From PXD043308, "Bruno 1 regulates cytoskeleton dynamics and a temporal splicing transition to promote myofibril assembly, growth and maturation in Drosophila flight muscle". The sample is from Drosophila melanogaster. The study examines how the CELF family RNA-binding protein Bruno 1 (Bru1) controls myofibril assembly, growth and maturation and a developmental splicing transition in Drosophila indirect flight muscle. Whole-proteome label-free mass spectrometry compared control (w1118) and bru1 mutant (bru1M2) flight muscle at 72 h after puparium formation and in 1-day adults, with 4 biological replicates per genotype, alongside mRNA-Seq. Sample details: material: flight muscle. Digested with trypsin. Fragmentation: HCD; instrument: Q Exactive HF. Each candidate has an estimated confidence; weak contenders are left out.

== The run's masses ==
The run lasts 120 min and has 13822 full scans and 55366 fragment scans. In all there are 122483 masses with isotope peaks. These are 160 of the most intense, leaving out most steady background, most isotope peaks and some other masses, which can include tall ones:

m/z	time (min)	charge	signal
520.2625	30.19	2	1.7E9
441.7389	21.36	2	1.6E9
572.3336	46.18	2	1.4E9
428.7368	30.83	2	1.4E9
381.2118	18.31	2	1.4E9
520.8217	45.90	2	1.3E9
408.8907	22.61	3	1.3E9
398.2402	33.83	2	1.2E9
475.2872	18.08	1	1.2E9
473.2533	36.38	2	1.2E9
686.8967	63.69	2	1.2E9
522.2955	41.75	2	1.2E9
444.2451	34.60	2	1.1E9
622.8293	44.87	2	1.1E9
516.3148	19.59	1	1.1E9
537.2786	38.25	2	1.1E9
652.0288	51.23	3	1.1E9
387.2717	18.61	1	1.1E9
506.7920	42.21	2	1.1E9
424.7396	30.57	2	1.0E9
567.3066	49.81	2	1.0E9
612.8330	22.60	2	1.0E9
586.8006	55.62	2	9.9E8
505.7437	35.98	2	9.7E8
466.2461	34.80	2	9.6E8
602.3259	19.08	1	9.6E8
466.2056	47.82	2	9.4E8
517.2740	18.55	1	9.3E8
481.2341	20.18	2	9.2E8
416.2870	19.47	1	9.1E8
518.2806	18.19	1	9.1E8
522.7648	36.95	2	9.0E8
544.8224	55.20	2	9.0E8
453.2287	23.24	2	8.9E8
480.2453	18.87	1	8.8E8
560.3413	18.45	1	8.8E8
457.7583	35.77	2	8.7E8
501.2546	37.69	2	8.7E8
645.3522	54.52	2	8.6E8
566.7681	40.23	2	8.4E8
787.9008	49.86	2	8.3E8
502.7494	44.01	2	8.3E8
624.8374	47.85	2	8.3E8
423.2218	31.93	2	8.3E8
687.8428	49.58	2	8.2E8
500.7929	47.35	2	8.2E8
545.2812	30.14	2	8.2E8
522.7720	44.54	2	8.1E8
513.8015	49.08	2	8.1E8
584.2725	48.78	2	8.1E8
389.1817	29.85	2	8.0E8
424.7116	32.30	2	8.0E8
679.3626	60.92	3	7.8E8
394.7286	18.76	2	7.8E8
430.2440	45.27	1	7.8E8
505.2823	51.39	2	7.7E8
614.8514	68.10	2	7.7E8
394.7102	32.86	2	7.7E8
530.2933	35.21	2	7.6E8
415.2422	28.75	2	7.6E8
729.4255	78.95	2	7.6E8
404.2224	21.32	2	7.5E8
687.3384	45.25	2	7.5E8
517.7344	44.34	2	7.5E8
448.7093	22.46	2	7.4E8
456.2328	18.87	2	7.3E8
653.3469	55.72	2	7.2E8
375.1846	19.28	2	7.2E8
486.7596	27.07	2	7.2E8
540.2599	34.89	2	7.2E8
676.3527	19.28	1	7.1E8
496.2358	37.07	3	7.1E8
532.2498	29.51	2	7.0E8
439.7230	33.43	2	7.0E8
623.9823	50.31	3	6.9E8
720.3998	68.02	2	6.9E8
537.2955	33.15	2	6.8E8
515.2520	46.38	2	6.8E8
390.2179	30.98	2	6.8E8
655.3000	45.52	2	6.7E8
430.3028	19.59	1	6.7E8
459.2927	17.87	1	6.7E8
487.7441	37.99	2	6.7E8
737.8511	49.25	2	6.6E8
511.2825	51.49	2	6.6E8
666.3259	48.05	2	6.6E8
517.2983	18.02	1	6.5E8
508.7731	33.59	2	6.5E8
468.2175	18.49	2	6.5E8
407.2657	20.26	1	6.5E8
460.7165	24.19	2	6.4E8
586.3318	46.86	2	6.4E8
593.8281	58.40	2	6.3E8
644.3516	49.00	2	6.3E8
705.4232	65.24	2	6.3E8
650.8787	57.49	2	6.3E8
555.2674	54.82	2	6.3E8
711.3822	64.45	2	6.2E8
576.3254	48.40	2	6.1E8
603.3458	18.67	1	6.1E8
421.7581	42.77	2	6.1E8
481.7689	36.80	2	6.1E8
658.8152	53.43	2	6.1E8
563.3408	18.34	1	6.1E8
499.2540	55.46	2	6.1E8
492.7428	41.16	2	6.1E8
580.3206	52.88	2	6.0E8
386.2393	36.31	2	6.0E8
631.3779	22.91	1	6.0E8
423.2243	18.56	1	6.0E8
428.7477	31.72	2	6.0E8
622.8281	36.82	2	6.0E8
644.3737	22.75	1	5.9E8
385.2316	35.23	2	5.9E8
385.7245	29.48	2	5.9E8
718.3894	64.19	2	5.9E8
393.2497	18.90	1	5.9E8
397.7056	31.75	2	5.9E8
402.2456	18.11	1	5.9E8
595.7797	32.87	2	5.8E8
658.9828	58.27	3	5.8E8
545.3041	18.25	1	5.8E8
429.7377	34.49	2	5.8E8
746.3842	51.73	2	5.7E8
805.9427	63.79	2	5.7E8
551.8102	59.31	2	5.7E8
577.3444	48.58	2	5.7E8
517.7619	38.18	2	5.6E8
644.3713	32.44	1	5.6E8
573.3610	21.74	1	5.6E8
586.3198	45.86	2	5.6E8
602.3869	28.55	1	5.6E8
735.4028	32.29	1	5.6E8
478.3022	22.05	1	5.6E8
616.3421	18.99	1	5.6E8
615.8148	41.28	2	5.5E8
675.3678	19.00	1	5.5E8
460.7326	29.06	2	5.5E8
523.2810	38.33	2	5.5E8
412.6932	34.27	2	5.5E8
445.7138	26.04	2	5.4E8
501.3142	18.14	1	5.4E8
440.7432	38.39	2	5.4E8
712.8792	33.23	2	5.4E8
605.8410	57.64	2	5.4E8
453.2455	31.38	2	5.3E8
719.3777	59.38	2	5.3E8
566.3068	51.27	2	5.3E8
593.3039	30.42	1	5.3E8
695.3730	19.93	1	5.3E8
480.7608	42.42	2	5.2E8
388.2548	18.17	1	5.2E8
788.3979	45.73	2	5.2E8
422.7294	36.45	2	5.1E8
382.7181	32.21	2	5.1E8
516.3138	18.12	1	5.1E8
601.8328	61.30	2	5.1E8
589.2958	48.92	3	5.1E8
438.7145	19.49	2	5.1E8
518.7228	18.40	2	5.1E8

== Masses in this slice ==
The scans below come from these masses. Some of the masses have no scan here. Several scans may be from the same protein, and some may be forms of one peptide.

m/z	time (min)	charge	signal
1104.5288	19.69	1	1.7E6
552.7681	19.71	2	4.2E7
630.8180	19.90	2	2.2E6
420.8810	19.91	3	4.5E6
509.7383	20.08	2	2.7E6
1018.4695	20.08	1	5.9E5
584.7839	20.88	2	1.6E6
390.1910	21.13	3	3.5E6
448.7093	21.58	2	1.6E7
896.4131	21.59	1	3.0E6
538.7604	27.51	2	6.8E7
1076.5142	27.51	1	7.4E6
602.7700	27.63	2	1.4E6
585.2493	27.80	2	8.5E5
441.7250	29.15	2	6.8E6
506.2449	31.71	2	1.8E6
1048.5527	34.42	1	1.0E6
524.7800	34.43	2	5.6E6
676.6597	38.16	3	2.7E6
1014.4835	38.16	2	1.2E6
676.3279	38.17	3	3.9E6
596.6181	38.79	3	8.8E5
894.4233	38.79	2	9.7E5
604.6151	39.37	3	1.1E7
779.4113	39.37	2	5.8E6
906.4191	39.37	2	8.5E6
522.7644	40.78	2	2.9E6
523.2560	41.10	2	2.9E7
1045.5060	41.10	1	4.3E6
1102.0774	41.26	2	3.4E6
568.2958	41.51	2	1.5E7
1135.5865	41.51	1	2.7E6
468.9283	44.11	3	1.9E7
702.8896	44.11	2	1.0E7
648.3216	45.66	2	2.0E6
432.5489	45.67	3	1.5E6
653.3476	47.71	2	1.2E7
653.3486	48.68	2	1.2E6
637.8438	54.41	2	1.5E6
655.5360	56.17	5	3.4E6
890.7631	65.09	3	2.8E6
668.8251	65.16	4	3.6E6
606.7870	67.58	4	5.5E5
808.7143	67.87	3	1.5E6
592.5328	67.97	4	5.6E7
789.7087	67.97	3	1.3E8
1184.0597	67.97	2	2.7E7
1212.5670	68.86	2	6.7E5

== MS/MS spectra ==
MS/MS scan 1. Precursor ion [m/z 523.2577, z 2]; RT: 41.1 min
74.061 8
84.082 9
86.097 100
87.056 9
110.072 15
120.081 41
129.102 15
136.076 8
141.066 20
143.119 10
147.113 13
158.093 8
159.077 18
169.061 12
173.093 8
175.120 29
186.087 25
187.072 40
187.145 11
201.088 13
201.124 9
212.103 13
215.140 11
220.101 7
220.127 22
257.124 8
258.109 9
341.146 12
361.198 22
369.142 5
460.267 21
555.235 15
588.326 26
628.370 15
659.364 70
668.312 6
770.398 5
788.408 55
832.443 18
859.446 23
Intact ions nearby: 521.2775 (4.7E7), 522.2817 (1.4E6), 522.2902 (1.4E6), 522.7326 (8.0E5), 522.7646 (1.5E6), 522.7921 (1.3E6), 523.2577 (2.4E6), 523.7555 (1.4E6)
Annotated peaks: y5 = 659.364, y6 = 788.408, b2 = 187.072, y1 = 175.120, y4 = 588.326, y7 = 859.446, y2 = 361.198, y3 = 460.267, a2 = 159.077, int AE = 201.088, b2-H2O = 169.061, b3 = 258.109, y1-NH3 = 158.093, int AE-CO = 173.093, b4-H2O = 369.142, y6-H2O = 770.398
First choice: AN[Deamidated]AEAQVWR
ID confidence: 95%
Not ruled out: none
From: Myosin heavy chain, muscle (Mhc, P05661)

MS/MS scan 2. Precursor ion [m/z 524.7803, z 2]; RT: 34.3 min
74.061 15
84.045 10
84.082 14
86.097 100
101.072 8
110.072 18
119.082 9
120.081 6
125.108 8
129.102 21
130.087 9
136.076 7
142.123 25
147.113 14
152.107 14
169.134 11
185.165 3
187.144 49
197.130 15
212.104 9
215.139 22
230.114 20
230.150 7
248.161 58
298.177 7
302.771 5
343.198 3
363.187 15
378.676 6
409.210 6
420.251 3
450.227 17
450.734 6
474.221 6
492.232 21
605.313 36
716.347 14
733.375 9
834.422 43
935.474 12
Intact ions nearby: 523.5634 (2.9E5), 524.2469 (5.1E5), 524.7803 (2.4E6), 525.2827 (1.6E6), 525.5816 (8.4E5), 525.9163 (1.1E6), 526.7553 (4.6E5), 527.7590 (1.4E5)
Annotated peaks: imm. L/I = 86.097, y2 = 248.161, a2 = 187.144, y7 = 834.422, y5 = 605.313, b2 = 215.139, y1-H2O = 129.102, y4 = 492.232, int TQ = 230.114, b2-H2O = 197.130, y3 = 363.187, imm. T = 74.061, y6-NH3 = 716.347, imm. K-NH3 = 84.082, y1 = 147.113, y8 = 935.474, imm. E-H2O = 84.045, y1-NH3 = 130.087, y6 = 733.375, int TQ-H2O = 212.104, imm. Q = 101.072, b3-H2O = 298.177, y2-H2O = 230.150, y4-H2O = 474.221, int TQL = 343.198
First choice: LTTQLEDTK
ID confidence: 99%
Not ruled out: none
From: Myosin heavy chain, muscle (Mhc, P05661)

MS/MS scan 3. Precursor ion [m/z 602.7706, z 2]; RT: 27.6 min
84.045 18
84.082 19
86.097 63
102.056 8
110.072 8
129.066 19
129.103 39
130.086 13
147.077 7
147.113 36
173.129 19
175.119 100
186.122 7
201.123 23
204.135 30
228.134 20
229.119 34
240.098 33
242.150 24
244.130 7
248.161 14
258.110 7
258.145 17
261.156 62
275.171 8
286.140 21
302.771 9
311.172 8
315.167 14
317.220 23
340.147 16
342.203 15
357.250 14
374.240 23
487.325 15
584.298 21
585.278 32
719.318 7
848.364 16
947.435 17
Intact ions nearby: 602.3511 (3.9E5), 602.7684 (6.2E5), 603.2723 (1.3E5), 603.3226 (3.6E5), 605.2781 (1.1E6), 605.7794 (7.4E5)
Annotated peaks: y1-H2O = 129.103, y1 = 147.113, b2-H2O = 240.098, y2 = 204.135, imm. K-NH3 = 84.082, imm. E-H2O = 84.045, y8 = 947.435, y7 = 848.364, b3-NH3 = 340.147, y3-H2O = 315.167, y1-NH3 = 130.086, a1 = 102.056, b2 = 258.110, y6 = 719.318, y2-H2O = 186.122
First choice: EQVEE[Carbamidomethyl]EAEGK
ID confidence: 30%
Not ruled out: EQVEEE[Carbamidomethyl]AEGK (confidence 30%); EQVEEEAE[Carbamidomethyl]GK (confidence 5%)
From: Myosin heavy chain, muscle (Mhc, P05661), if the peptide is right

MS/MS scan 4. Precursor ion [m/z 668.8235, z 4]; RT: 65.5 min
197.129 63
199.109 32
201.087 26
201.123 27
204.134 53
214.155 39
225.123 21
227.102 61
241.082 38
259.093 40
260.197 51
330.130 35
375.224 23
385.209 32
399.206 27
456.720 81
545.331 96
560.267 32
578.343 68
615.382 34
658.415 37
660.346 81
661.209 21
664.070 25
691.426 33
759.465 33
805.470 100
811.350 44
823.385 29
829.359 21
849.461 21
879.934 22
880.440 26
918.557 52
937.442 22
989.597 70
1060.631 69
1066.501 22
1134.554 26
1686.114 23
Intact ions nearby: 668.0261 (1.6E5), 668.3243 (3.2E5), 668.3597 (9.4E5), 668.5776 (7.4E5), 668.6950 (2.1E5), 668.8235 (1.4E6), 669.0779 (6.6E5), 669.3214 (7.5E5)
Annotated peaks: b7 2+ = 456.720, b5 = 660.346, y2 = 204.134, int EEA = 330.130, y14 2+ = 823.385, b6 2+ = 399.206, y15 2+ iso1 = 880.440, prec-NH3 4+ = 664.070, y15 2+ = 879.934, y16 2+ = 937.442
First choice: FRNLEHDLDNLREQVEEEAEGK as its M+2 isotope
ID confidence: 60%
Not ruled out: none
From: Myosin heavy chain, muscle (Mhc, P05661), if the peptide is right

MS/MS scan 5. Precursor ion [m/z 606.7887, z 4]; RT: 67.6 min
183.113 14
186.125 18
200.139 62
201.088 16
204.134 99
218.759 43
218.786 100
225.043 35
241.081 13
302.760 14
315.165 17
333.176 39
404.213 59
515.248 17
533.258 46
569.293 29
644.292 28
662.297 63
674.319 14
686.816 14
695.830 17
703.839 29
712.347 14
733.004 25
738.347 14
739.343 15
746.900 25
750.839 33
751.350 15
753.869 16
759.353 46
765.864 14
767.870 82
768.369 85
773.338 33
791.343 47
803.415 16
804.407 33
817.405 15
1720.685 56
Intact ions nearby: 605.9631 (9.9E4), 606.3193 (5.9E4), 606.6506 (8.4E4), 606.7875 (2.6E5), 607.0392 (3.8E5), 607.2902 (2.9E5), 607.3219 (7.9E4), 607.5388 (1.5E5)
Annotated peaks: y2 = 204.134, b12 2+ iso1 = 768.369, b12 2+ = 767.870, y6 = 662.297, y4 = 404.213, y7 = 791.343, y5 = 533.258, b12-NH3 2+ = 759.353, y3 = 333.176, y7-H2O = 773.338, b11 2+ = 703.839, y6-H2O = 644.292, y2-H2O = 186.125, y3-H2O = 315.165, y5-H2O = 515.248, int EA = 201.088, b13 2+ = 817.405, b16 3+ = 674.319, y13 2+ = 765.864
First choice: [Carbamidomethyl]-NLEHDLDNLREQVEEEAEGK
ID confidence: 55%
Not ruled out: NLEH[Carbamidomethyl]DLDNLREQVEEEAEGK (confidence 10%)
From: Myosin heavy chain, muscle (Mhc, P05661), if the peptide is right

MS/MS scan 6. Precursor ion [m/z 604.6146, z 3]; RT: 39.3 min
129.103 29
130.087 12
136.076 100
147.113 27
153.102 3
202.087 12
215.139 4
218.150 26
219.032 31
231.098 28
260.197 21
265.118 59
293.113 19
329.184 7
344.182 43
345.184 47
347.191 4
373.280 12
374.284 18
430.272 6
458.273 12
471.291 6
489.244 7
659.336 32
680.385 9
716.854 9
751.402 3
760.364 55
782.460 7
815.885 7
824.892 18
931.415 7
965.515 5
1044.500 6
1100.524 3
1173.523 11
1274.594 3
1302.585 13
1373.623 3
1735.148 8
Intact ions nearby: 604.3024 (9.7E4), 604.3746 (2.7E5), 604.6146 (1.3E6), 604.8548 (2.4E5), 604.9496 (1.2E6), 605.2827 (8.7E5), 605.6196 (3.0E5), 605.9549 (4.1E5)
Annotated peaks: imm. Y = 136.076, a2 = 265.118, y14 2+ = 760.364, y12 2+ = 659.336, y1-H2O = 129.103, y1 = 147.113, y2 = 218.150, b2 = 293.113, y15 2+ = 824.892, y1-NH3 = 130.087, y13 2+ = 716.854, y3-H2O = 329.184, y15-H2O 2+ = 815.885, y3 = 347.191
First choice: YESDGVARSEELEEAK
ID confidence: 90%
Not ruled out: none
From: Myosin heavy chain, muscle (Mhc, P05661)

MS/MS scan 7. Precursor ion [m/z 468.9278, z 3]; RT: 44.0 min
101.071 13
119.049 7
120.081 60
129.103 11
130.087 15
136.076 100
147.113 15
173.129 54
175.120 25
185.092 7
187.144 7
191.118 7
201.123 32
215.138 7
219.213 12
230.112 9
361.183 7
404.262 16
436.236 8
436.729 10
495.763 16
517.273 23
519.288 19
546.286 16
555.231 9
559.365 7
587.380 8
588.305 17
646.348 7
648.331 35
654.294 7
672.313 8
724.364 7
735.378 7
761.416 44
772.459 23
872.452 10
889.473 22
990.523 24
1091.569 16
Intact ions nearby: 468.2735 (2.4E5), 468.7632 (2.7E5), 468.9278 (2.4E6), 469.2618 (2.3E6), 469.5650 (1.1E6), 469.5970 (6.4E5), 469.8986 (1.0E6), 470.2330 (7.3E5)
Annotated peaks: a2 = 173.129, y6 = 761.416, y5 = 648.331, b2 = 201.123, y1 = 175.120, y8 = 990.523, y7 = 889.473, y4 = 519.288, y8 2+ = 495.763, y9 = 1091.569, y9 2+ = 546.286, y3 = 404.262, imm. Q = 101.071, y7-NH3 = 872.452, y7-NH3 2+ = 436.729, int TQ = 230.112, y7-H2O 2+ = 436.236, int LT-CO = 187.144, y11 2+ = 646.348, int LT = 215.138
First choice: ISLTTQLEDTKR
ID confidence: 99%
Not ruled out: none
From: Myosin heavy chain, muscle (Mhc, P05661)

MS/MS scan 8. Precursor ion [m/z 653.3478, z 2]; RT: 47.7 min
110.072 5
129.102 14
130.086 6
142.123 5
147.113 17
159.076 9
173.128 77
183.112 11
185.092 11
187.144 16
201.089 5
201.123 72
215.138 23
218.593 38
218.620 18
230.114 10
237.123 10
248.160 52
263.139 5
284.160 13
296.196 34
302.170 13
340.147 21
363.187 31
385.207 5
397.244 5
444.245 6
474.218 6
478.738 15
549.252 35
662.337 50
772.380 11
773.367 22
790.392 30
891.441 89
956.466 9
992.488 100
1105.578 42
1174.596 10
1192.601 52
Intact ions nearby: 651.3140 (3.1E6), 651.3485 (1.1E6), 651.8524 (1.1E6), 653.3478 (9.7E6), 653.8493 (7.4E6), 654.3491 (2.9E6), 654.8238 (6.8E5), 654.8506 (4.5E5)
Compared with scan 7, the neutral mass is about 99.08 Da lighter. Recurring here: scan 7's b2. Shifted by that mass: scan 7's y5 to 549.252 (y4 here), y6 to 662.337 (y5 here), y7 to 790.392 (y6 here), y8 to 891.441 (y7 here), y9 to 992.488 (y8 here).
Annotated peaks: y8 = 992.488, y7 = 891.441, a2 = 173.128, b2 = 201.123, y10 = 1192.601, y2 = 248.160, y5 = 662.337, y9 = 1105.578, y4 = 549.252, b3-H2O = 296.196, y3 = 363.187, y6 = 790.392, int LT = 215.138, y6-NH3 = 773.367, y1 = 147.113, int LT-CO = 187.144, y1-H2O = 129.102, int SLT = 302.170, int SLT-H2O = 284.160, b2-H2O = 183.112, y6-H2O = 772.380, int TQ = 230.114, y10-H2O = 1174.596, y1-NH3 = 130.086, int LTTQ = 444.245, b4-H2O = 397.244
First choice: ISLTTQLE[Carbamidomethyl]DTK
ID confidence: 75%
Not ruled out: none
From: Myosin heavy chain, muscle (Mhc, P05661), if the peptide is right

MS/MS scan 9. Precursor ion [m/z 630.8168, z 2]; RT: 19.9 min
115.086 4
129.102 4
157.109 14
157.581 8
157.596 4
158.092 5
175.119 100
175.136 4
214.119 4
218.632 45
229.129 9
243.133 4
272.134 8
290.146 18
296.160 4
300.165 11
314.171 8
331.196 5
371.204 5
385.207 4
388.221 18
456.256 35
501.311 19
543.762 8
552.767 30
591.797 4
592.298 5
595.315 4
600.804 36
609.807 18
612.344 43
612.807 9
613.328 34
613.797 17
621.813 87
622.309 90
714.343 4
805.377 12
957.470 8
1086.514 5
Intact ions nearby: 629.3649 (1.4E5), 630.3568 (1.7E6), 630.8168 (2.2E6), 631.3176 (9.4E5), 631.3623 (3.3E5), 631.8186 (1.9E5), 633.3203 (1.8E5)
Annotated peaks: y1 = 175.119, prec-NH3 2+ = 622.309, prec-H2O 2+ = 621.813, b4 = 456.256, y9 2+ = 552.767, y1-H2O = 157.109, y6 = 805.377, b8 = 957.470, b9 2+ = 543.762, b9 = 1086.514, y1-NH3 = 158.092, b6 = 714.343
First choice: RLADEESRER
ID confidence: 98%
Not ruled out: none
From: Myosin heavy chain, muscle (Mhc, P05661)

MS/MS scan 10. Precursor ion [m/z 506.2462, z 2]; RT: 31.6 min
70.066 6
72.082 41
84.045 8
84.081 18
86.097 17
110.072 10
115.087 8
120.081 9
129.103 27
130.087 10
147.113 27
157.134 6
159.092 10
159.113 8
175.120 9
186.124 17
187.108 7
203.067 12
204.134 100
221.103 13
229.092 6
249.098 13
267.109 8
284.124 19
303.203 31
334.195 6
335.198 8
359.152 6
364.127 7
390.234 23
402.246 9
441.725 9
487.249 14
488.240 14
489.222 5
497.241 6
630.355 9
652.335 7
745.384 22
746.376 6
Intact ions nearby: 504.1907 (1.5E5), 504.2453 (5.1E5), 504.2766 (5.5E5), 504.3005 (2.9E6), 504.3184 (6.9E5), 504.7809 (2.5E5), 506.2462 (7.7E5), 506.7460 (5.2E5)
Annotated peaks: y6 = 745.384, imm. L/I = 86.097, b2-H2O = 249.098, imm. H = 110.072, y1 = 175.120, y5 = 630.355, y3 = 402.246, y7 2+ = 441.725, imm. E-H2O = 84.045, b2 = 267.109, b3-H2O = 364.127, prec-H2O 2+ = 497.241
First choice: EHDLDNLR
ID confidence: 99%
Not ruled out: none
From: Myosin heavy chain, muscle (Mhc, P05661)

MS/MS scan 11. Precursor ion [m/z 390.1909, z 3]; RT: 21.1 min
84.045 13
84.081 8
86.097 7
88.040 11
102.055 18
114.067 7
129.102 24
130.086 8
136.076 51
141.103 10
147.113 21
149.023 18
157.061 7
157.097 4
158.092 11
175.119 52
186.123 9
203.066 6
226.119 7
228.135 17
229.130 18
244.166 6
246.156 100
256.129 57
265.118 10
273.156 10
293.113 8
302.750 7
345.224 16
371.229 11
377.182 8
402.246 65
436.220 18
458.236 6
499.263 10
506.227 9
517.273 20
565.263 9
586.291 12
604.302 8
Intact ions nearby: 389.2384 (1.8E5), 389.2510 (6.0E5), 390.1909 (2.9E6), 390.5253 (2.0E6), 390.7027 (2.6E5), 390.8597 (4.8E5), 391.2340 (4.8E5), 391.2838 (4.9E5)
Annotated peaks: y2 = 246.156, y4 = 402.246, b2-NH3 = 256.129, y1 = 175.119, imm. Y = 136.076, int GV-CO = 129.102, y5 = 517.273, imm. E = 102.055, b3 = 436.220, y2-NH3 = 229.130, int GVA = 228.135, y3 = 345.224, imm. E-H2O = 84.045, y6-H2O = 586.291, imm. D = 88.040, y1-NH3 = 158.092, y5-H2O = 499.263, int YE-CO = 265.118, b2 = 273.156, b4 = 565.263, y6 = 604.302, int YE = 293.113, imm. K-NH3 = 84.081, int SD = 203.066, int GV = 157.097
First choice: [Carbamidomethyl]-SKYESDGVAR
ID confidence: 40%
Not ruled out: SK[Carbamidomethyl]YESDGVAR (confidence 30%)
From: Myosin heavy chain, muscle (Mhc, P05661), if the peptide is right

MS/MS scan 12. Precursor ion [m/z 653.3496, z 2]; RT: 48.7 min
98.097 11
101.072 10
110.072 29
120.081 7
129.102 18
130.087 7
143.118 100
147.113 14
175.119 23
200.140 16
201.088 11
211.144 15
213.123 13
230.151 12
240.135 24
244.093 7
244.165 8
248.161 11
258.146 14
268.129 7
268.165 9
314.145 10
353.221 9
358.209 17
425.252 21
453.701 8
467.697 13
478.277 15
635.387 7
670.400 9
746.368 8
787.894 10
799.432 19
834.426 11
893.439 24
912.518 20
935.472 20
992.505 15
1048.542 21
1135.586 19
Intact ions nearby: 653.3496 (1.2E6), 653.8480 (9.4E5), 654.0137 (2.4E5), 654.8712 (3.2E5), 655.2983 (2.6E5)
Against scan 2, this peptide measures about 257.14 Da heavier. The peaks in common include scan 2's y1, y2, y7 and y8.
Annotated peaks: a1 = 143.118, b2-H2O = 240.135, y8 = 935.472, y10 = 1135.586, y1-H2O = 129.102, b2 = 258.146, y1 = 147.113, a2 = 230.151, y7 = 834.426, y2 = 248.161, imm. Q = 101.072, b3-H2O = 353.221, y1-NH3 = 130.087
First choice: [Carbamidomethyl]-ISLTTQLEDTK
ID confidence: 85%
Not ruled out: none
From: Myosin heavy chain, muscle (Mhc, P05661)

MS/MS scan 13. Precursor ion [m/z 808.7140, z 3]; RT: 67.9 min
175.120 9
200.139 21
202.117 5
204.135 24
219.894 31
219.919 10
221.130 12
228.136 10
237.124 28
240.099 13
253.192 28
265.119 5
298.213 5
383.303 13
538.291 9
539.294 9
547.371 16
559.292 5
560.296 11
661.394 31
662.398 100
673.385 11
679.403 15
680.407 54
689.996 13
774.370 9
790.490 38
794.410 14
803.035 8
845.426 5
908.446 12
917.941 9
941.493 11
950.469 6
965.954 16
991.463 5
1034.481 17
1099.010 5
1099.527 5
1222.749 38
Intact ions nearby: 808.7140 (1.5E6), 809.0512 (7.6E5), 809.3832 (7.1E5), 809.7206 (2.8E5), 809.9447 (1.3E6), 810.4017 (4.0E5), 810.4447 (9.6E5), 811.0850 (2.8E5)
Annotated peaks: y2 = 204.135, a2 = 200.139, y17 2+ = 1034.481, y16 2+ = 965.954, y17 3+ = 689.996, y15 2+ = 908.446, b2 = 228.136, b15 2+ = 917.941, prec-NH3 3+ = 803.035, y18 2+ = 1099.010
First choice: NLEHDLDNLREQVEEE[Carbamidomethyl]AEGK
ID confidence: 10%
Not ruled out: NLEHDLDNLREQVEEEAE[Carbamidomethyl]GK (confidence 10%); NLEHDLDNLREQVEEEAEGK[Carbamidomethyl] (confidence 5%)
From: Myosin heavy chain, muscle (Mhc, P05661), if the peptide is right

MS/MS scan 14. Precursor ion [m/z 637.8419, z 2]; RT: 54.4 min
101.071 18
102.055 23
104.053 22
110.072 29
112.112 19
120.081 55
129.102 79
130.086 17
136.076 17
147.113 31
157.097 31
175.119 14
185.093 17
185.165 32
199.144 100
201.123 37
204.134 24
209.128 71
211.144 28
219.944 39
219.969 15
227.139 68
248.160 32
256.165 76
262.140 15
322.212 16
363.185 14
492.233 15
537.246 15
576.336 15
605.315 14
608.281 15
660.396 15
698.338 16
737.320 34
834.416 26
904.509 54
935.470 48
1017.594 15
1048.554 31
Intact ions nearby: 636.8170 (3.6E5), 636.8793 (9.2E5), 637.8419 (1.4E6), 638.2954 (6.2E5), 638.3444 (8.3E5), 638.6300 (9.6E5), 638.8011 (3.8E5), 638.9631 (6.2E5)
Against scan 12, the neutral mass is about 31.02 Da lighter. Recurring here: scan 12's y1, y2, y7 and y8.
Annotated peaks: a2 = 199.144, y1-H2O = 129.102, b2-H2O = 209.128, b2 = 227.139, y8 = 935.470, int SL = 201.123, y2 = 248.160, y9 = 1048.554, y1 = 147.113, y7 = 834.416, imm. E = 102.055, a1 = 112.112, imm. Q = 101.071, y1-NH3 = 130.086, b3-H2O = 322.212, y4 = 492.233, y5 = 605.315, y3 = 363.185
First choice: [Delta:H(2)C(2)]-ISLTTQLEDTK
ID confidence: 85%
Not ruled out: none
From: Myosin heavy chain, muscle (Mhc, P05661)

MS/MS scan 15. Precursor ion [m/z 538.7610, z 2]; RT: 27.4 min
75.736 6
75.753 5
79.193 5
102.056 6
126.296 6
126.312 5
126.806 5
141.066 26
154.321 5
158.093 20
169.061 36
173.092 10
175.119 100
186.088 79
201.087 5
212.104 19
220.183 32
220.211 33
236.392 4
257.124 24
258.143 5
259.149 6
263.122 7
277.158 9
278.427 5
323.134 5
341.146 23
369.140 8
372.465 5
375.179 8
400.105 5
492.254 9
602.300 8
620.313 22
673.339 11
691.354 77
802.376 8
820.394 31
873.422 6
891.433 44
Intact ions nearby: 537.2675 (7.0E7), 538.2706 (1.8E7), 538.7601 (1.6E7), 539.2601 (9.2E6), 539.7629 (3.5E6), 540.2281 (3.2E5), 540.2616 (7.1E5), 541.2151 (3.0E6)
Annotated peaks: y1 = 175.119, b2 = 186.088, y5 = 691.354, y7 = 891.433, b2-NH3 = 169.061, y6 = 820.394, b3 = 257.124, y4 = 620.313, a2 = 158.093, int AE-CO = 173.092, y3 = 492.254, b4-NH3 = 369.140, y6-H2O = 802.376, y2-H2O = 375.179, y7-H2O = 873.422, imm. E = 102.056, int AE = 201.087
First choice: ANAEAQVW[Dioxidation]R
ID confidence: 90%
Not ruled out: none
From: Myosin heavy chain, muscle (Mhc, P05661)

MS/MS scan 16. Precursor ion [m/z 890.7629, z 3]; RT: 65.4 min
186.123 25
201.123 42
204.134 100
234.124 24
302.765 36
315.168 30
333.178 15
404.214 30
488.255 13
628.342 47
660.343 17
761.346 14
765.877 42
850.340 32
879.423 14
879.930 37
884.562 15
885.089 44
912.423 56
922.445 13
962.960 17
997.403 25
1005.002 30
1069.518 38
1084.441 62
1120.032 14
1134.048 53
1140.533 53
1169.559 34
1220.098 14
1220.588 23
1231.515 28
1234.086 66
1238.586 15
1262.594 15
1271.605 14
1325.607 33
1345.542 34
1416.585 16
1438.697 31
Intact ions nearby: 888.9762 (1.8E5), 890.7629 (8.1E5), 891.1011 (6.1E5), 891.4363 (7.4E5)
Annotated peaks: y2 = 204.134, b20 2+ = 1234.086, b7 = 912.423, b9 = 1140.533, b18 2+ = 1134.048, prec-NH3 3+ = 885.089, y13 2+ = 765.877, b17 2+ = 1069.518, y15 2+ = 879.930, b19 2+ = 1169.559, y3-H2O = 315.168, y4 = 404.214, b16 2+ = 1005.002, y2-H2O = 186.123, b5 = 660.343, y3 = 333.178, b21 2+ = 1262.594
First choice: FRNLEHDLDNLREQVEEEAEGK
ID confidence: 90%
Not ruled out: none
From: Myosin heavy chain, muscle (Mhc, P05661)

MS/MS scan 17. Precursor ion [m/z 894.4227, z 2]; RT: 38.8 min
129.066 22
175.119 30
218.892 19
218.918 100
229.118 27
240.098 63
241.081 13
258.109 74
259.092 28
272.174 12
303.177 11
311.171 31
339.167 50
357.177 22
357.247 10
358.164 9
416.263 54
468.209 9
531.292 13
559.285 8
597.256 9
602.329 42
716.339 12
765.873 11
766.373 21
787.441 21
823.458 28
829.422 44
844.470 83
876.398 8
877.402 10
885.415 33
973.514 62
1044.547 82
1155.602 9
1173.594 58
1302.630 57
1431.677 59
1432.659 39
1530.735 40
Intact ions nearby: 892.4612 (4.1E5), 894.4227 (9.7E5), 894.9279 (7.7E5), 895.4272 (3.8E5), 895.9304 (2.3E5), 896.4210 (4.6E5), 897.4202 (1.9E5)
Annotated peaks: y7 = 844.470, y9 = 1044.547, b2 = 258.109, b2-H2O = 240.098, y8 = 973.514, y12 = 1431.677, y10 = 1173.594, y11 = 1302.630, y3 = 416.263, b3-H2O = 339.167, y5 = 602.329, y13 = 1530.735, prec-H2O 2+ = 885.415, y1 = 175.119, int EE = 259.092, int VE = 229.118, b3 = 357.177, y6 = 787.441, b2-NH3 = 241.081, y4 = 531.292, y12 2+ = 716.339, y2 = 303.177, y13 2+ = 765.873, b5-H2O = 597.256, b4-H2O = 468.209, int VEE = 358.164
First choice: EQVEEEAEGK[Carbamidomethyl]ADLQR
ID confidence: 90%
Not ruled out: none
From: Myosin heavy chain, muscle (Mhc, P05661)

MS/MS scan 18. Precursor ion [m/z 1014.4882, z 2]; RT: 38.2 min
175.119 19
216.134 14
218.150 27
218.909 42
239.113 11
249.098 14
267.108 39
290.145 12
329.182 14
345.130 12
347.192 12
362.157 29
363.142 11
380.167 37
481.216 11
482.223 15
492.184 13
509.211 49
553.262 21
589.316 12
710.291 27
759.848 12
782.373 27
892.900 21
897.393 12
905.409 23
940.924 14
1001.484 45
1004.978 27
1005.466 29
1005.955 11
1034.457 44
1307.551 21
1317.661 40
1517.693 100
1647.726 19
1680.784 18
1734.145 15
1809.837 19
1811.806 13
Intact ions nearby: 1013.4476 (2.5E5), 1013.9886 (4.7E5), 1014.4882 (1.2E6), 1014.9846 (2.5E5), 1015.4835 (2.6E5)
Annotated peaks: y12 = 1317.661, prec-NH3 2+ = 1005.466, y2 = 218.150, b6 = 710.291, prec-H2O 2+ = 1004.978, b16 2+ = 905.409, b15 = 1680.784, b17 2+ = 940.924, b2 = 216.134, y3-H2O = 329.182, y16 = 1811.806, y3 = 347.192, y5 = 589.316
First choice: SKYESDGVARSEELEEAK as its M+1 isotope
ID confidence: 85%
Not ruled out: none
From: Myosin heavy chain, muscle (Mhc, P05661)

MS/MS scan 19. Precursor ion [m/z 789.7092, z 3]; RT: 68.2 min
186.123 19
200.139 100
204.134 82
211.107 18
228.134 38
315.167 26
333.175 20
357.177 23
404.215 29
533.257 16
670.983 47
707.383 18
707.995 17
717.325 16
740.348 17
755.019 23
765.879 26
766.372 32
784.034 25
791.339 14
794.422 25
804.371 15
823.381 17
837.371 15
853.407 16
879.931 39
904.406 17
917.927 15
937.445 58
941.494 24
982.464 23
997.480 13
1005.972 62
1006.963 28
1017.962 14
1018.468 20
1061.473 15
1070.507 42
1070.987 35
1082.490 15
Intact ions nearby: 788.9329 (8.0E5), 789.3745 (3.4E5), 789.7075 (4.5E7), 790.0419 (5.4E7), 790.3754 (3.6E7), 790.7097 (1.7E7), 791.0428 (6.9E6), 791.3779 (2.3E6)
Compared with scan 16, this peptide measures about 303.16 Da lighter. The peaks in common include scan 16's y2, y3, y4, y13 2+ and y15 2+. Shifted by that mass, divided by the ion's charge: scan 16's b5 to 357.177 (b3 here), b9 to 837.371 (b7 here), b16 2+ to 853.407 (b14 2+ here), b17 2+ to 917.927 (b15 2+ here), b18 2+ to 982.464 (b16 2+ here).
Annotated peaks: a2 = 200.139, y2 = 204.134, y17 2+ = 1005.972, y16 2+ = 937.445, y17 3+ = 670.983, y18 2+ = 1070.507, y15 2+ = 879.931, b2 = 228.134, y4 = 404.215, y3-H2O = 315.167, y13 2+ = 765.879, prec-NH3 3+ = 784.034, b16 2+ = 982.464, b3 = 357.177, y3 = 333.175, y9 = 1018.468, y2-H2O = 186.123, b2-NH3 = 211.107, y14 2+ = 823.381, y5 = 533.257, b14 2+ = 853.407, y18-H2O 2+ = 1061.473, b15 2+ = 917.927, b7 = 837.371, b18 2+ = 1082.490, y7 = 791.339, b17 2+ = 1017.962
First choice: NLEHDLDNLREQVEEEAEGK
ID confidence: 99%
Not ruled out: none
From: Myosin heavy chain, muscle (Mhc, P05661)

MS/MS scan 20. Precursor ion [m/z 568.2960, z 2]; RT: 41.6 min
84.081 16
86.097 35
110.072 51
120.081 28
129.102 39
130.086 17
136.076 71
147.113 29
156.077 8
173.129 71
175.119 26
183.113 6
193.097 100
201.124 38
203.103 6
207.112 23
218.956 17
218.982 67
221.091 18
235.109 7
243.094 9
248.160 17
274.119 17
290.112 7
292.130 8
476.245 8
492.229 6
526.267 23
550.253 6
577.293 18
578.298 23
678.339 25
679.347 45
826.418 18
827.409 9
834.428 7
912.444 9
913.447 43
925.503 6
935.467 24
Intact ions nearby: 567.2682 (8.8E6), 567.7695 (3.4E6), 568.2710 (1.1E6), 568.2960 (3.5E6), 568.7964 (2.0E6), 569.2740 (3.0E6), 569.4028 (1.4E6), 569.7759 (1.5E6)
Relative to scan 2, the neutral mass is about 87.03 Da heavier. The peaks in common include scan 2's y1, y2, y4, y7 and y8.
Annotated peaks: a2 = 173.129, y1-H2O = 129.102, b2 = 201.124, imm. L/I = 86.097, y1 = 147.113, y8 = 935.467, y1-NH3 = 130.086, y2 = 248.160, imm. K-NH3 = 84.081, y7 = 834.428, y4 = 492.229, b2-H2O = 183.113
First choice: SLTTQLEDTK
ID confidence: 99%
Not ruled out: none
From: Myosin heavy chain, muscle (Mhc, P05661)

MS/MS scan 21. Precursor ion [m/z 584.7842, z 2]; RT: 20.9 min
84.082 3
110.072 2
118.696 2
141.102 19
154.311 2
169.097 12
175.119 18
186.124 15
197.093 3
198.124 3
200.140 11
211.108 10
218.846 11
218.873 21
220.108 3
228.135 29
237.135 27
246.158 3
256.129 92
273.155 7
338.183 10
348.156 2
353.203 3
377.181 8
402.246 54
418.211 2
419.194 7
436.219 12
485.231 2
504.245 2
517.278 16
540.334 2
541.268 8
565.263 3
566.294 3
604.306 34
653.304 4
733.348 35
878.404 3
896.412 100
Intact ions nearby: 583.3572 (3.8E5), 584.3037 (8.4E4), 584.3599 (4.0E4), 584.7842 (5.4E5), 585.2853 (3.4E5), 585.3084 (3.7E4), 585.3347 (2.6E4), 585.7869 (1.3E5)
Annotated peaks: y8 = 896.412, b2-NH3 = 256.129, y4 = 402.246, y7 = 733.348, y6 = 604.306, int GVA = 228.135, y1 = 175.119, y5 = 517.278, b3 = 436.219, y9 2+ = 541.268, b2 = 273.155, b3-NH3 = 419.194, b4 = 565.263, y2 = 246.158, y8-H2O = 878.404, b3-H2O = 418.211
First choice: SK[Carbamidomethyl]YESDGVAR
ID confidence: 75%
Not ruled out: none
From: Myosin heavy chain, muscle (Mhc, P05661), if the peptide is right

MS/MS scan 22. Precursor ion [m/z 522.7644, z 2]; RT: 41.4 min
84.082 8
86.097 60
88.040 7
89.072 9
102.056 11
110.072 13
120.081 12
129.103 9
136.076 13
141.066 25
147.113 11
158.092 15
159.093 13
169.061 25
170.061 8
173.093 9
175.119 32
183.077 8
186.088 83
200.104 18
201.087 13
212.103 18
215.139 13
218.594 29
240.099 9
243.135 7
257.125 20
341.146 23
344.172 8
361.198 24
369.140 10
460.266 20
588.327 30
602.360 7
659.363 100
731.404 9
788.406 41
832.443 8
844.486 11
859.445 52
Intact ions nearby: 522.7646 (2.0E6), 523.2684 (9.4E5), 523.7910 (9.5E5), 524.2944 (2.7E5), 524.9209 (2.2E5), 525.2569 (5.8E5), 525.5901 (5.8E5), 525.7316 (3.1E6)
Against scan 1, the neutral mass is about 0.99 Da lighter. Recurring here: scan 1's y1, y2, y3, y4, y5, y6 and y7. Moved by the same mass: scan 1's b2 to 186.088, b3 to 257.125.
Annotated peaks: y5 = 659.363, b2 = 186.088, y7 = 859.445, y6 = 788.406, y1 = 175.119, y4 = 588.327, b2-NH3 = 169.061, y2 = 361.198, y3 = 460.266, b3 = 257.125, int AQ = 200.104, a2 = 158.092, int AE = 201.087, imm. W = 159.093, imm. E = 102.056, b4-NH3 = 369.140, int AE-CO = 173.093, b3-NH3 = 240.099, int AE-H2O = 183.077, y2-NH3 = 344.172
First choice: ANAEAQVWR
ID confidence: 99%
Not ruled out: none
From: Myosin heavy chain, muscle (Mhc, P05661)

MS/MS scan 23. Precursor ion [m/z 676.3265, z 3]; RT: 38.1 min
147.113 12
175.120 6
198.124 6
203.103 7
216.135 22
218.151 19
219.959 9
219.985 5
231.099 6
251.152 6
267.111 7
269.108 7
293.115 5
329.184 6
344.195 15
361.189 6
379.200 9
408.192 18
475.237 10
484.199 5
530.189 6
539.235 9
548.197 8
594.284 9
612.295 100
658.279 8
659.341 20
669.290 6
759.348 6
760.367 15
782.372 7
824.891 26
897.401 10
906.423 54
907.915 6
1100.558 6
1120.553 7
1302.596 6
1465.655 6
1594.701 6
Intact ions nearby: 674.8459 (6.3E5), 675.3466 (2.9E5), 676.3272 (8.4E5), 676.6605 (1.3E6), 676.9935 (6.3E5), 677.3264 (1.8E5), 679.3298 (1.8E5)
Compared with scan 6, this peptide measures about 215.14 Da heavier. Shared peaks include that scan's y1, y2, y12 2+, y14 2+ and y15 2+.
Annotated peaks: y16 2+ = 906.423, y15 2+ = 824.891, b2 = 216.135, y12 2+ = 659.341, y2 = 218.151, y14 2+ = 760.367, y1 = 147.113, b3 = 379.200, y3-H2O = 329.184, b3-H2O = 361.189, b2-H2O = 198.124, int YE = 293.115
First choice: SKYESDGVARSEELEEAK
ID confidence: 90%
Not ruled out: none
From: Myosin heavy chain, muscle (Mhc, P05661)

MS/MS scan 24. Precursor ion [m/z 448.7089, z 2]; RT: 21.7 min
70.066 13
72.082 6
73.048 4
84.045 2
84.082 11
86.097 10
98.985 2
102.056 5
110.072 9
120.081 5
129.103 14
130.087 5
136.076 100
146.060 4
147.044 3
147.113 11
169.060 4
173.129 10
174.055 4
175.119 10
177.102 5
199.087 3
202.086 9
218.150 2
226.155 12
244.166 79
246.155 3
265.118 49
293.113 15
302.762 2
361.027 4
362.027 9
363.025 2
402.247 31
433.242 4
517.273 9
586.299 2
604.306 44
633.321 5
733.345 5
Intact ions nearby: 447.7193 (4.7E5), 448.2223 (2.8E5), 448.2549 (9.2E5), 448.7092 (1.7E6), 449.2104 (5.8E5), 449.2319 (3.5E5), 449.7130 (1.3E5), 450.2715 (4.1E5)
Annotated peaks: imm. Y = 136.076, a2 = 265.118, y6 = 604.306, y4 = 402.247, b2 = 293.113, y1 = 175.119, y5 = 517.273, imm. V = 72.082, y7 = 733.345, imm. E = 102.056, y2 = 246.155, y6-H2O = 586.299, imm. E-H2O = 84.045
First choice: YESDGVAR
ID confidence: 99%
Not ruled out: none
From: Myosin heavy chain, muscle (Mhc, P05661)

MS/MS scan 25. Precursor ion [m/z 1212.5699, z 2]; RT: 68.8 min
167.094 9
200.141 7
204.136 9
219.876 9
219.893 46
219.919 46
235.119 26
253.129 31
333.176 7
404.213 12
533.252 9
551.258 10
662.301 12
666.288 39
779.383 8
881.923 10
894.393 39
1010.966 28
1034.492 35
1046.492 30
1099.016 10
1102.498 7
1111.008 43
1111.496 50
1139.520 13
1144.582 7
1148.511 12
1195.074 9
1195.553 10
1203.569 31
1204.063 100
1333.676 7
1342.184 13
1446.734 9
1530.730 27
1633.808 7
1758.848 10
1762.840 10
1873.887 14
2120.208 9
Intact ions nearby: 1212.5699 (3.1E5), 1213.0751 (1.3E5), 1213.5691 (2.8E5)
Annotated peaks: none made
First choice: unassigned

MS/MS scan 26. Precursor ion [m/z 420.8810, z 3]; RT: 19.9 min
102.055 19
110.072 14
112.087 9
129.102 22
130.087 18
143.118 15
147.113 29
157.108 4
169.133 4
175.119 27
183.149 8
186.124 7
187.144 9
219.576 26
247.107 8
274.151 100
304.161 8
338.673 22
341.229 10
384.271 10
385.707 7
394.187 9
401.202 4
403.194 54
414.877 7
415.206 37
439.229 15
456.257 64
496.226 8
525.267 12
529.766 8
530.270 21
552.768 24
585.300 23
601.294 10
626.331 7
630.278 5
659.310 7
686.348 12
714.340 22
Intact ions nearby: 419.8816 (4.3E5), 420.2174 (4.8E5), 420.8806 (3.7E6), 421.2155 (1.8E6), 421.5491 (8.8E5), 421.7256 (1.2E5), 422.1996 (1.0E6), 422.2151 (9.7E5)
Same neutral mass as scan 9, at another charge and at about the same time. Recurring here: that scan's b4, b6, y1 and y9 2+.
Annotated peaks: y4 2+ = 274.151, b4 = 456.257, y6 2+ = 403.194, prec-NH3 3+ = 415.206, y1 = 175.119, y9 2+ = 552.768, b5 = 585.300, y5 2+ = 338.673, b6 = 714.340, y4-NH3 = 530.270, imm. E = 102.055, b4-NH3 = 439.229, a6 = 686.348, b3 = 341.229, y6-H2O 2+ = 394.187, imm. R-NH3 = 112.087, y2 = 304.161, y8 2+ = 496.226, prec-H2O 3+ = 414.877, y5-NH3 = 659.310, y1-H2O = 157.108
First choice: RLADEESRER
ID confidence: 99%
Not ruled out: none
From: Myosin heavy chain, muscle (Mhc, P05661)

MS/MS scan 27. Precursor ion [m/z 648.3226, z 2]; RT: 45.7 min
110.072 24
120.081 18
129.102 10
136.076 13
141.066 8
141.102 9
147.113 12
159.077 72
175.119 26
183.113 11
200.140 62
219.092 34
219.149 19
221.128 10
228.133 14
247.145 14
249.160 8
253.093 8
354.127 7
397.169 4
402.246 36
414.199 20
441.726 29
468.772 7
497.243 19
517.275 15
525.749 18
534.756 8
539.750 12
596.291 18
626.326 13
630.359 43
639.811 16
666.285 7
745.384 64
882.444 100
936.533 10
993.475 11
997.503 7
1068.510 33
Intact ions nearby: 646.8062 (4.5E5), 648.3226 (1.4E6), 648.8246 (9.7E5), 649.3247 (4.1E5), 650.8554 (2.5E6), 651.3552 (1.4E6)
Compared with scan 10, the neutral mass is about 284.15 Da heavier. Recurring here: scan 10's y1, y3, y5, y6 and y7 2+.
Annotated peaks: y7 = 882.444, y6 = 745.384, a2 = 200.140, y5 = 630.359, y3 = 402.246, y8 = 1068.510, y7 2+ = 441.726, y1 = 175.119, imm. H = 110.072, b3 = 414.199, y8-H2O 2+ = 525.749, prec-NH3 2+ = 639.811, y4 = 517.275, b2 = 228.133, y8 2+ = 534.756, int HD = 253.093, b5 = 666.285, b3-NH3 = 397.169
First choice: NLE[Carbamidomethyl]HDLDNLR
ID confidence: 90%
Not ruled out: none
From: Myosin heavy chain, muscle (Mhc, P05661)

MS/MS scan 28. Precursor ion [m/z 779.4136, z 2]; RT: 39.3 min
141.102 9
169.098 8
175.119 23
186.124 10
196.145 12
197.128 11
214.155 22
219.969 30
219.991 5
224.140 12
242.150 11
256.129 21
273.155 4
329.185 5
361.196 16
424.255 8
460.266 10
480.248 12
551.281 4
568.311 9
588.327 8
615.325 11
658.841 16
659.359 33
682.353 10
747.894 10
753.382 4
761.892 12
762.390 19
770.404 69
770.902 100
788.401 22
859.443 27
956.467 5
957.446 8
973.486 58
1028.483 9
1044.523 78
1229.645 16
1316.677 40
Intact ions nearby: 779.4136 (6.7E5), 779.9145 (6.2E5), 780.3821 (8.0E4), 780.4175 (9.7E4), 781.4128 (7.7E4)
Compared with scan 22, the neutral mass is about 513.30 Da heavier. Shared peaks include scan 22's y1, y2, y3, y4, y5, y6 and y7.
Annotated peaks: prec-NH3 2+ = 770.902, y9 = 1044.523, y8 = 973.486, y11 = 1316.677, y5 = 659.359, y7 = 859.443, y1 = 175.119, a2 = 214.155, y6 = 788.401, y11 2+ = 658.841, y10 = 1229.645, y2 = 361.196, b2-H2O = 224.140, b2 = 242.150, y10 2+ = 615.325, b6-NH3 = 682.353, y3 = 460.266, b5-NH3 = 568.311, y4 = 588.327, b3 = 329.185, y8-NH3 = 956.467, int SK[Carbamidomethyl] = 273.155, b7-NH3 = 753.382
First choice: QLSK[Carbamidomethyl]ANAEAQVWR
ID confidence: 75%
Not ruled out: none
From: Myosin heavy chain, muscle (Mhc, P05661), if the peptide is right

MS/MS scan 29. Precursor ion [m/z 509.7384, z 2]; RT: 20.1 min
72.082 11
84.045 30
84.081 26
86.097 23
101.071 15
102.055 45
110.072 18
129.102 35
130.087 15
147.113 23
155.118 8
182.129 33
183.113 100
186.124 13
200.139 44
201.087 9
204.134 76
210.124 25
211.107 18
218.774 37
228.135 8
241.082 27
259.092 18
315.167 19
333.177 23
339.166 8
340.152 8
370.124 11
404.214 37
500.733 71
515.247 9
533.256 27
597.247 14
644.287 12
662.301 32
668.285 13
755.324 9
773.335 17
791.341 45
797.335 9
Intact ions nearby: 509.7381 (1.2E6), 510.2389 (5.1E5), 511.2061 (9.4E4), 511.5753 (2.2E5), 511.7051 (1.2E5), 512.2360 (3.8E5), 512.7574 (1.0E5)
Against scan 17, this peptide measures about 769.37 Da lighter. Moved by the same mass: scan 17's y10 to 404.214 (y4 here), y11 to 533.256 (y5 here), y12 to 662.301 (y6 here).
Annotated peaks: y2 = 204.134, prec-H2O 2+ = 500.733, y7 = 791.341, imm. E = 102.055, a2 = 200.139, y4 = 404.214, y1-H2O = 129.102, y6 = 662.301, imm. E-H2O = 84.045, y5 = 533.256, int EE-H2O = 241.082, imm. K-NH3 = 84.081, b2-H2O = 210.124, y3 = 333.177, y1 = 147.113, y3-H2O = 315.167, int EE = 259.092, b2-NH3 = 211.107, y7-H2O = 773.335, y1-NH3 = 130.087, a1 = 101.071, b5-H2O = 597.247, y2-H2O = 186.124, b6-H2O = 668.285, y6-H2O = 644.287, imm. V = 72.082, y5-H2O = 515.247, int EA = 201.087, b7-H2O = 797.335, b2 = 228.135, b3-NH3 = 340.152, b3-H2O = 339.166
First choice: QVEEEAEGK
ID confidence: 99%
Not ruled out: none
From: Myosin heavy chain, muscle (Mhc, P05661)

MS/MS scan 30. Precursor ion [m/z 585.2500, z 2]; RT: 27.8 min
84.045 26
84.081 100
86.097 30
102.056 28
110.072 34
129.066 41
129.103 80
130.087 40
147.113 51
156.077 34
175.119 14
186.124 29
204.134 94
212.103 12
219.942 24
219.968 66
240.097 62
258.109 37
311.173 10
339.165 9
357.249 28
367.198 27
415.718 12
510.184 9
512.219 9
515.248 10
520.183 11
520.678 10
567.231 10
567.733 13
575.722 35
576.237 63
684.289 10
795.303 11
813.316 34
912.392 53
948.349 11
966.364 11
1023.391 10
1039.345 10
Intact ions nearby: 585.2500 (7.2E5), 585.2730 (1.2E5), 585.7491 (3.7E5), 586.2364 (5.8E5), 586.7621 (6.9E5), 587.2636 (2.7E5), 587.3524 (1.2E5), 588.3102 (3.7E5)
Compared with scan 29, the neutral mass is about 151.02 Da heavier. Recurring here: that scan's y1 and y2. Shifted by that mass: that scan's y5 to 684.289 (y6 here), y6 to 813.316 (y7 here).
Annotated peaks: imm. K-NH3 = 84.081, y2 = 204.134, y1-H2O = 129.103, prec-H2O 2+ = 576.237, b2-H2O = 240.097, y8 = 912.392, y1 = 147.113, y1-NH3 = 130.087, b2 = 258.109, y7 = 813.316, y2-H2O = 186.124, a1 = 102.056, imm. E-H2O = 84.045, b8 = 966.364, b8-H2O = 948.349, y5-H2O = 515.248, y6 = 684.289, b9 = 1023.391, b3-H2O = 339.165, y9-NH3 2+ = 512.219
First choice: EQVEEEAEGK, carrying a sodium ion in place of a proton (+21.982 Da) at an undetermined site
ID confidence: 90%
Not ruled out: none
From: Myosin heavy chain, muscle (Mhc, P05661)

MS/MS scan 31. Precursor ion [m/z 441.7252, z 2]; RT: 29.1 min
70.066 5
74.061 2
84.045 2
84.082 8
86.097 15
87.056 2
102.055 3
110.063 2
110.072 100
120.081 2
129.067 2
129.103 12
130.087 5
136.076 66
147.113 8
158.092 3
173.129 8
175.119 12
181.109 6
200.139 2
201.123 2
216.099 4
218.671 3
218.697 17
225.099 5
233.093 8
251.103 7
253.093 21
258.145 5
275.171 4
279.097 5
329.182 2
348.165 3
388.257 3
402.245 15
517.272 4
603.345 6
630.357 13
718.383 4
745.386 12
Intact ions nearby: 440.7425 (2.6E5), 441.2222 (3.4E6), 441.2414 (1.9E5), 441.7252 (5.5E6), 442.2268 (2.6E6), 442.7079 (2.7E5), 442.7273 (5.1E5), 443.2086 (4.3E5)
Against scan 10, the neutral mass is about 129.04 Da lighter. Recurring here: scan 10's y1, y3, y5 and y6.
Annotated peaks: imm. H = 110.072, b2 = 253.093, imm. L/I = 86.097, y3 = 402.245, y5 = 630.357, y6 = 745.386, y1 = 175.119, a2 = 225.099, y4 = 517.272, y1-NH3 = 158.092, b3-H2O = 348.165, imm. N = 87.056
First choice: HDLDNLR
ID confidence: 99%
Not ruled out: none
From: Myosin heavy chain, muscle (Mhc, P05661)

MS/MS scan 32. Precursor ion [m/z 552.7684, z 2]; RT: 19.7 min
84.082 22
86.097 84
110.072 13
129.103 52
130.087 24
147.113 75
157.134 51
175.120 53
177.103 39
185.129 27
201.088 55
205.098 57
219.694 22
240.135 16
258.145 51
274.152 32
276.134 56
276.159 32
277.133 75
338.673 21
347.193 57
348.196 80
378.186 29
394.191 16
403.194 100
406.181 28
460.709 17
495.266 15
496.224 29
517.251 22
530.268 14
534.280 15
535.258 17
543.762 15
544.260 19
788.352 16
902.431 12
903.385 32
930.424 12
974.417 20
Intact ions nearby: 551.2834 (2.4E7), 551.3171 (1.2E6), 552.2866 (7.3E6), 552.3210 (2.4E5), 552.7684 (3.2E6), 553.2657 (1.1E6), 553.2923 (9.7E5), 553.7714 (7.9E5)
Compared with scan 26, this peptide measures about 156.10 Da lighter. Shared peaks include scan 26's y1, y4 2+, y5 2+, y6 2+ and y8 2+. Moved by the same mass: that scan's b3 to 185.129 (b2 here).
Annotated peaks: y6 2+ = 403.194, imm. L/I = 86.097, y1 = 175.120, a2 = 157.134, y7-NH3 = 903.385, y4 2+ = 274.152, y8 2+ = 496.224, b2 = 185.129, y5 2+ = 338.673, y8-NH3 = 974.417, prec-NH3 2+ = 544.260, y7 2+ = 460.709, y6-NH3 = 788.352, y6-H2O 2+ = 394.191, prec-H2O 2+ = 543.762, y4-NH3 = 530.268, b8 = 930.424
First choice: LADEESRER
ID confidence: 99%
Not ruled out: none
From: Myosin heavy chain, muscle (Mhc, P05661)

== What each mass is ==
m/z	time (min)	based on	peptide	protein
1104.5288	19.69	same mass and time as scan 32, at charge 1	LADEESRER	Mhc
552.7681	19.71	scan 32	LADEESRER	Mhc
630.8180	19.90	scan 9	RLADEESRER	Mhc
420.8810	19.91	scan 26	RLADEESRER	Mhc
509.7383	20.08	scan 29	QVEEEAEGK	Mhc
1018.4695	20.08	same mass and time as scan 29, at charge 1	QVEEEAEGK	Mhc
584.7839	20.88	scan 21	SK[Carbamidomethyl]YESDGVAR (uncertain)	Mhc, if the peptide is right
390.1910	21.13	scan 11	[Carbamidomethyl]-SKYESDGVAR (only a guess)	Mhc, if the peptide is right
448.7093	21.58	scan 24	YESDGVAR	Mhc
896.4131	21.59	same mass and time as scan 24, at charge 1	YESDGVAR	Mhc
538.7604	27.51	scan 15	ANAEAQVW[Dioxidation]R	Mhc
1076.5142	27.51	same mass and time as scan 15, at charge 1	ANAEAQVW[Dioxidation]R	Mhc
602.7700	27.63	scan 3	EQVEE[Carbamidomethyl]EAEGK (only a guess)	Mhc, if the peptide is right
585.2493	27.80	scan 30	EQVEEEAEGK + a sodium ion in place of a proton (+21.982 Da) (site open)	Mhc
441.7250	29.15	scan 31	HDLDNLR	Mhc
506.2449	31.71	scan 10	EHDLDNLR	Mhc
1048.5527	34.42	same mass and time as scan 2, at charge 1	LTTQLEDTK	Mhc
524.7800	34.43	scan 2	LTTQLEDTK	Mhc
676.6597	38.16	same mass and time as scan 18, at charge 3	SKYESDGVARSEELEEAK as its M+1 isotope	Mhc
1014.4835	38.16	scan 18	SKYESDGVARSEELEEAK as its M+1 isotope	Mhc
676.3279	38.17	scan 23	SKYESDGVARSEELEEAK	Mhc
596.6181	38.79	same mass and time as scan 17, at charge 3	EQVEEEAEGK[Carbamidomethyl]ADLQR	Mhc
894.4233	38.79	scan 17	EQVEEEAEGK[Carbamidomethyl]ADLQR	Mhc
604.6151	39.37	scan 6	YESDGVARSEELEEAK	Mhc
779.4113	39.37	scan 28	QLSK[Carbamidomethyl]ANAEAQVWR (uncertain)	Mhc, if the peptide is right
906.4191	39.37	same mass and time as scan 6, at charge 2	YESDGVARSEELEEAK	Mhc
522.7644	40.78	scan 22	ANAEAQVWR	Mhc
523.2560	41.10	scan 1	AN[Deamidated]AEAQVWR	Mhc
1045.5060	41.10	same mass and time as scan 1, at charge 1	AN[Deamidated]AEAQVWR	Mhc
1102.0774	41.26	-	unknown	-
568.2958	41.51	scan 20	SLTTQLEDTK	Mhc
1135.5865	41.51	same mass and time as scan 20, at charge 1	SLTTQLEDTK	Mhc
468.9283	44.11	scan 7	ISLTTQLEDTKR	Mhc
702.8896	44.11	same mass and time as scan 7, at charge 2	ISLTTQLEDTKR	Mhc
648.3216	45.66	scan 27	NLE[Carbamidomethyl]HDLDNLR	Mhc
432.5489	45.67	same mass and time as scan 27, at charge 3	NLE[Carbamidomethyl]HDLDNLR	Mhc
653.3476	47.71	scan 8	ISLTTQLE[Carbamidomethyl]DTK (uncertain)	Mhc, if the peptide is right
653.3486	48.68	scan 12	[Carbamidomethyl]-ISLTTQLEDTK	Mhc
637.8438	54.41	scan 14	[Delta:H(2)C(2)]-ISLTTQLEDTK	Mhc
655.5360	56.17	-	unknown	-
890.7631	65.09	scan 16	FRNLEHDLDNLREQVEEEAEGK	Mhc
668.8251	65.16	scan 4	FRNLEHDLDNLREQVEEEAEGK as its M+2 isotope (uncertain)	Mhc, if the peptide is right
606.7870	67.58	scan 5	[Carbamidomethyl]-NLEHDLDNLREQVEEEAEGK (uncertain)	Mhc, if the peptide is right
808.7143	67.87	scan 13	NLEHDLDNLREQVEEE[Carbamidomethyl]AEGK (only a guess)	Mhc, if the peptide is right
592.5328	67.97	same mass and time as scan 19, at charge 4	NLEHDLDNLREQVEEEAEGK	Mhc
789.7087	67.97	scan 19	NLEHDLDNLREQVEEEAEGK	Mhc
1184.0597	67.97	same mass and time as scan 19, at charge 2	NLEHDLDNLREQVEEEAEGK	Mhc
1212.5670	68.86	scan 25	unknown	-

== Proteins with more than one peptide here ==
- Scans 1, 2, 6, 7, 9, 10, 12, 14, 15, 16, 17, 18, 19, 20, 22, 23, 24, 26, 27, 29, 30, 31 and 32: 18 peptides of Myosin heavy chain, muscle (Mhc, P05661). These scans cover residues 1305-1325, 1332-1358 and 1363-1389 of its 1962 residues. Scans 3, 4, 5, 8, 11, 13, 21 and 28 may belong here too.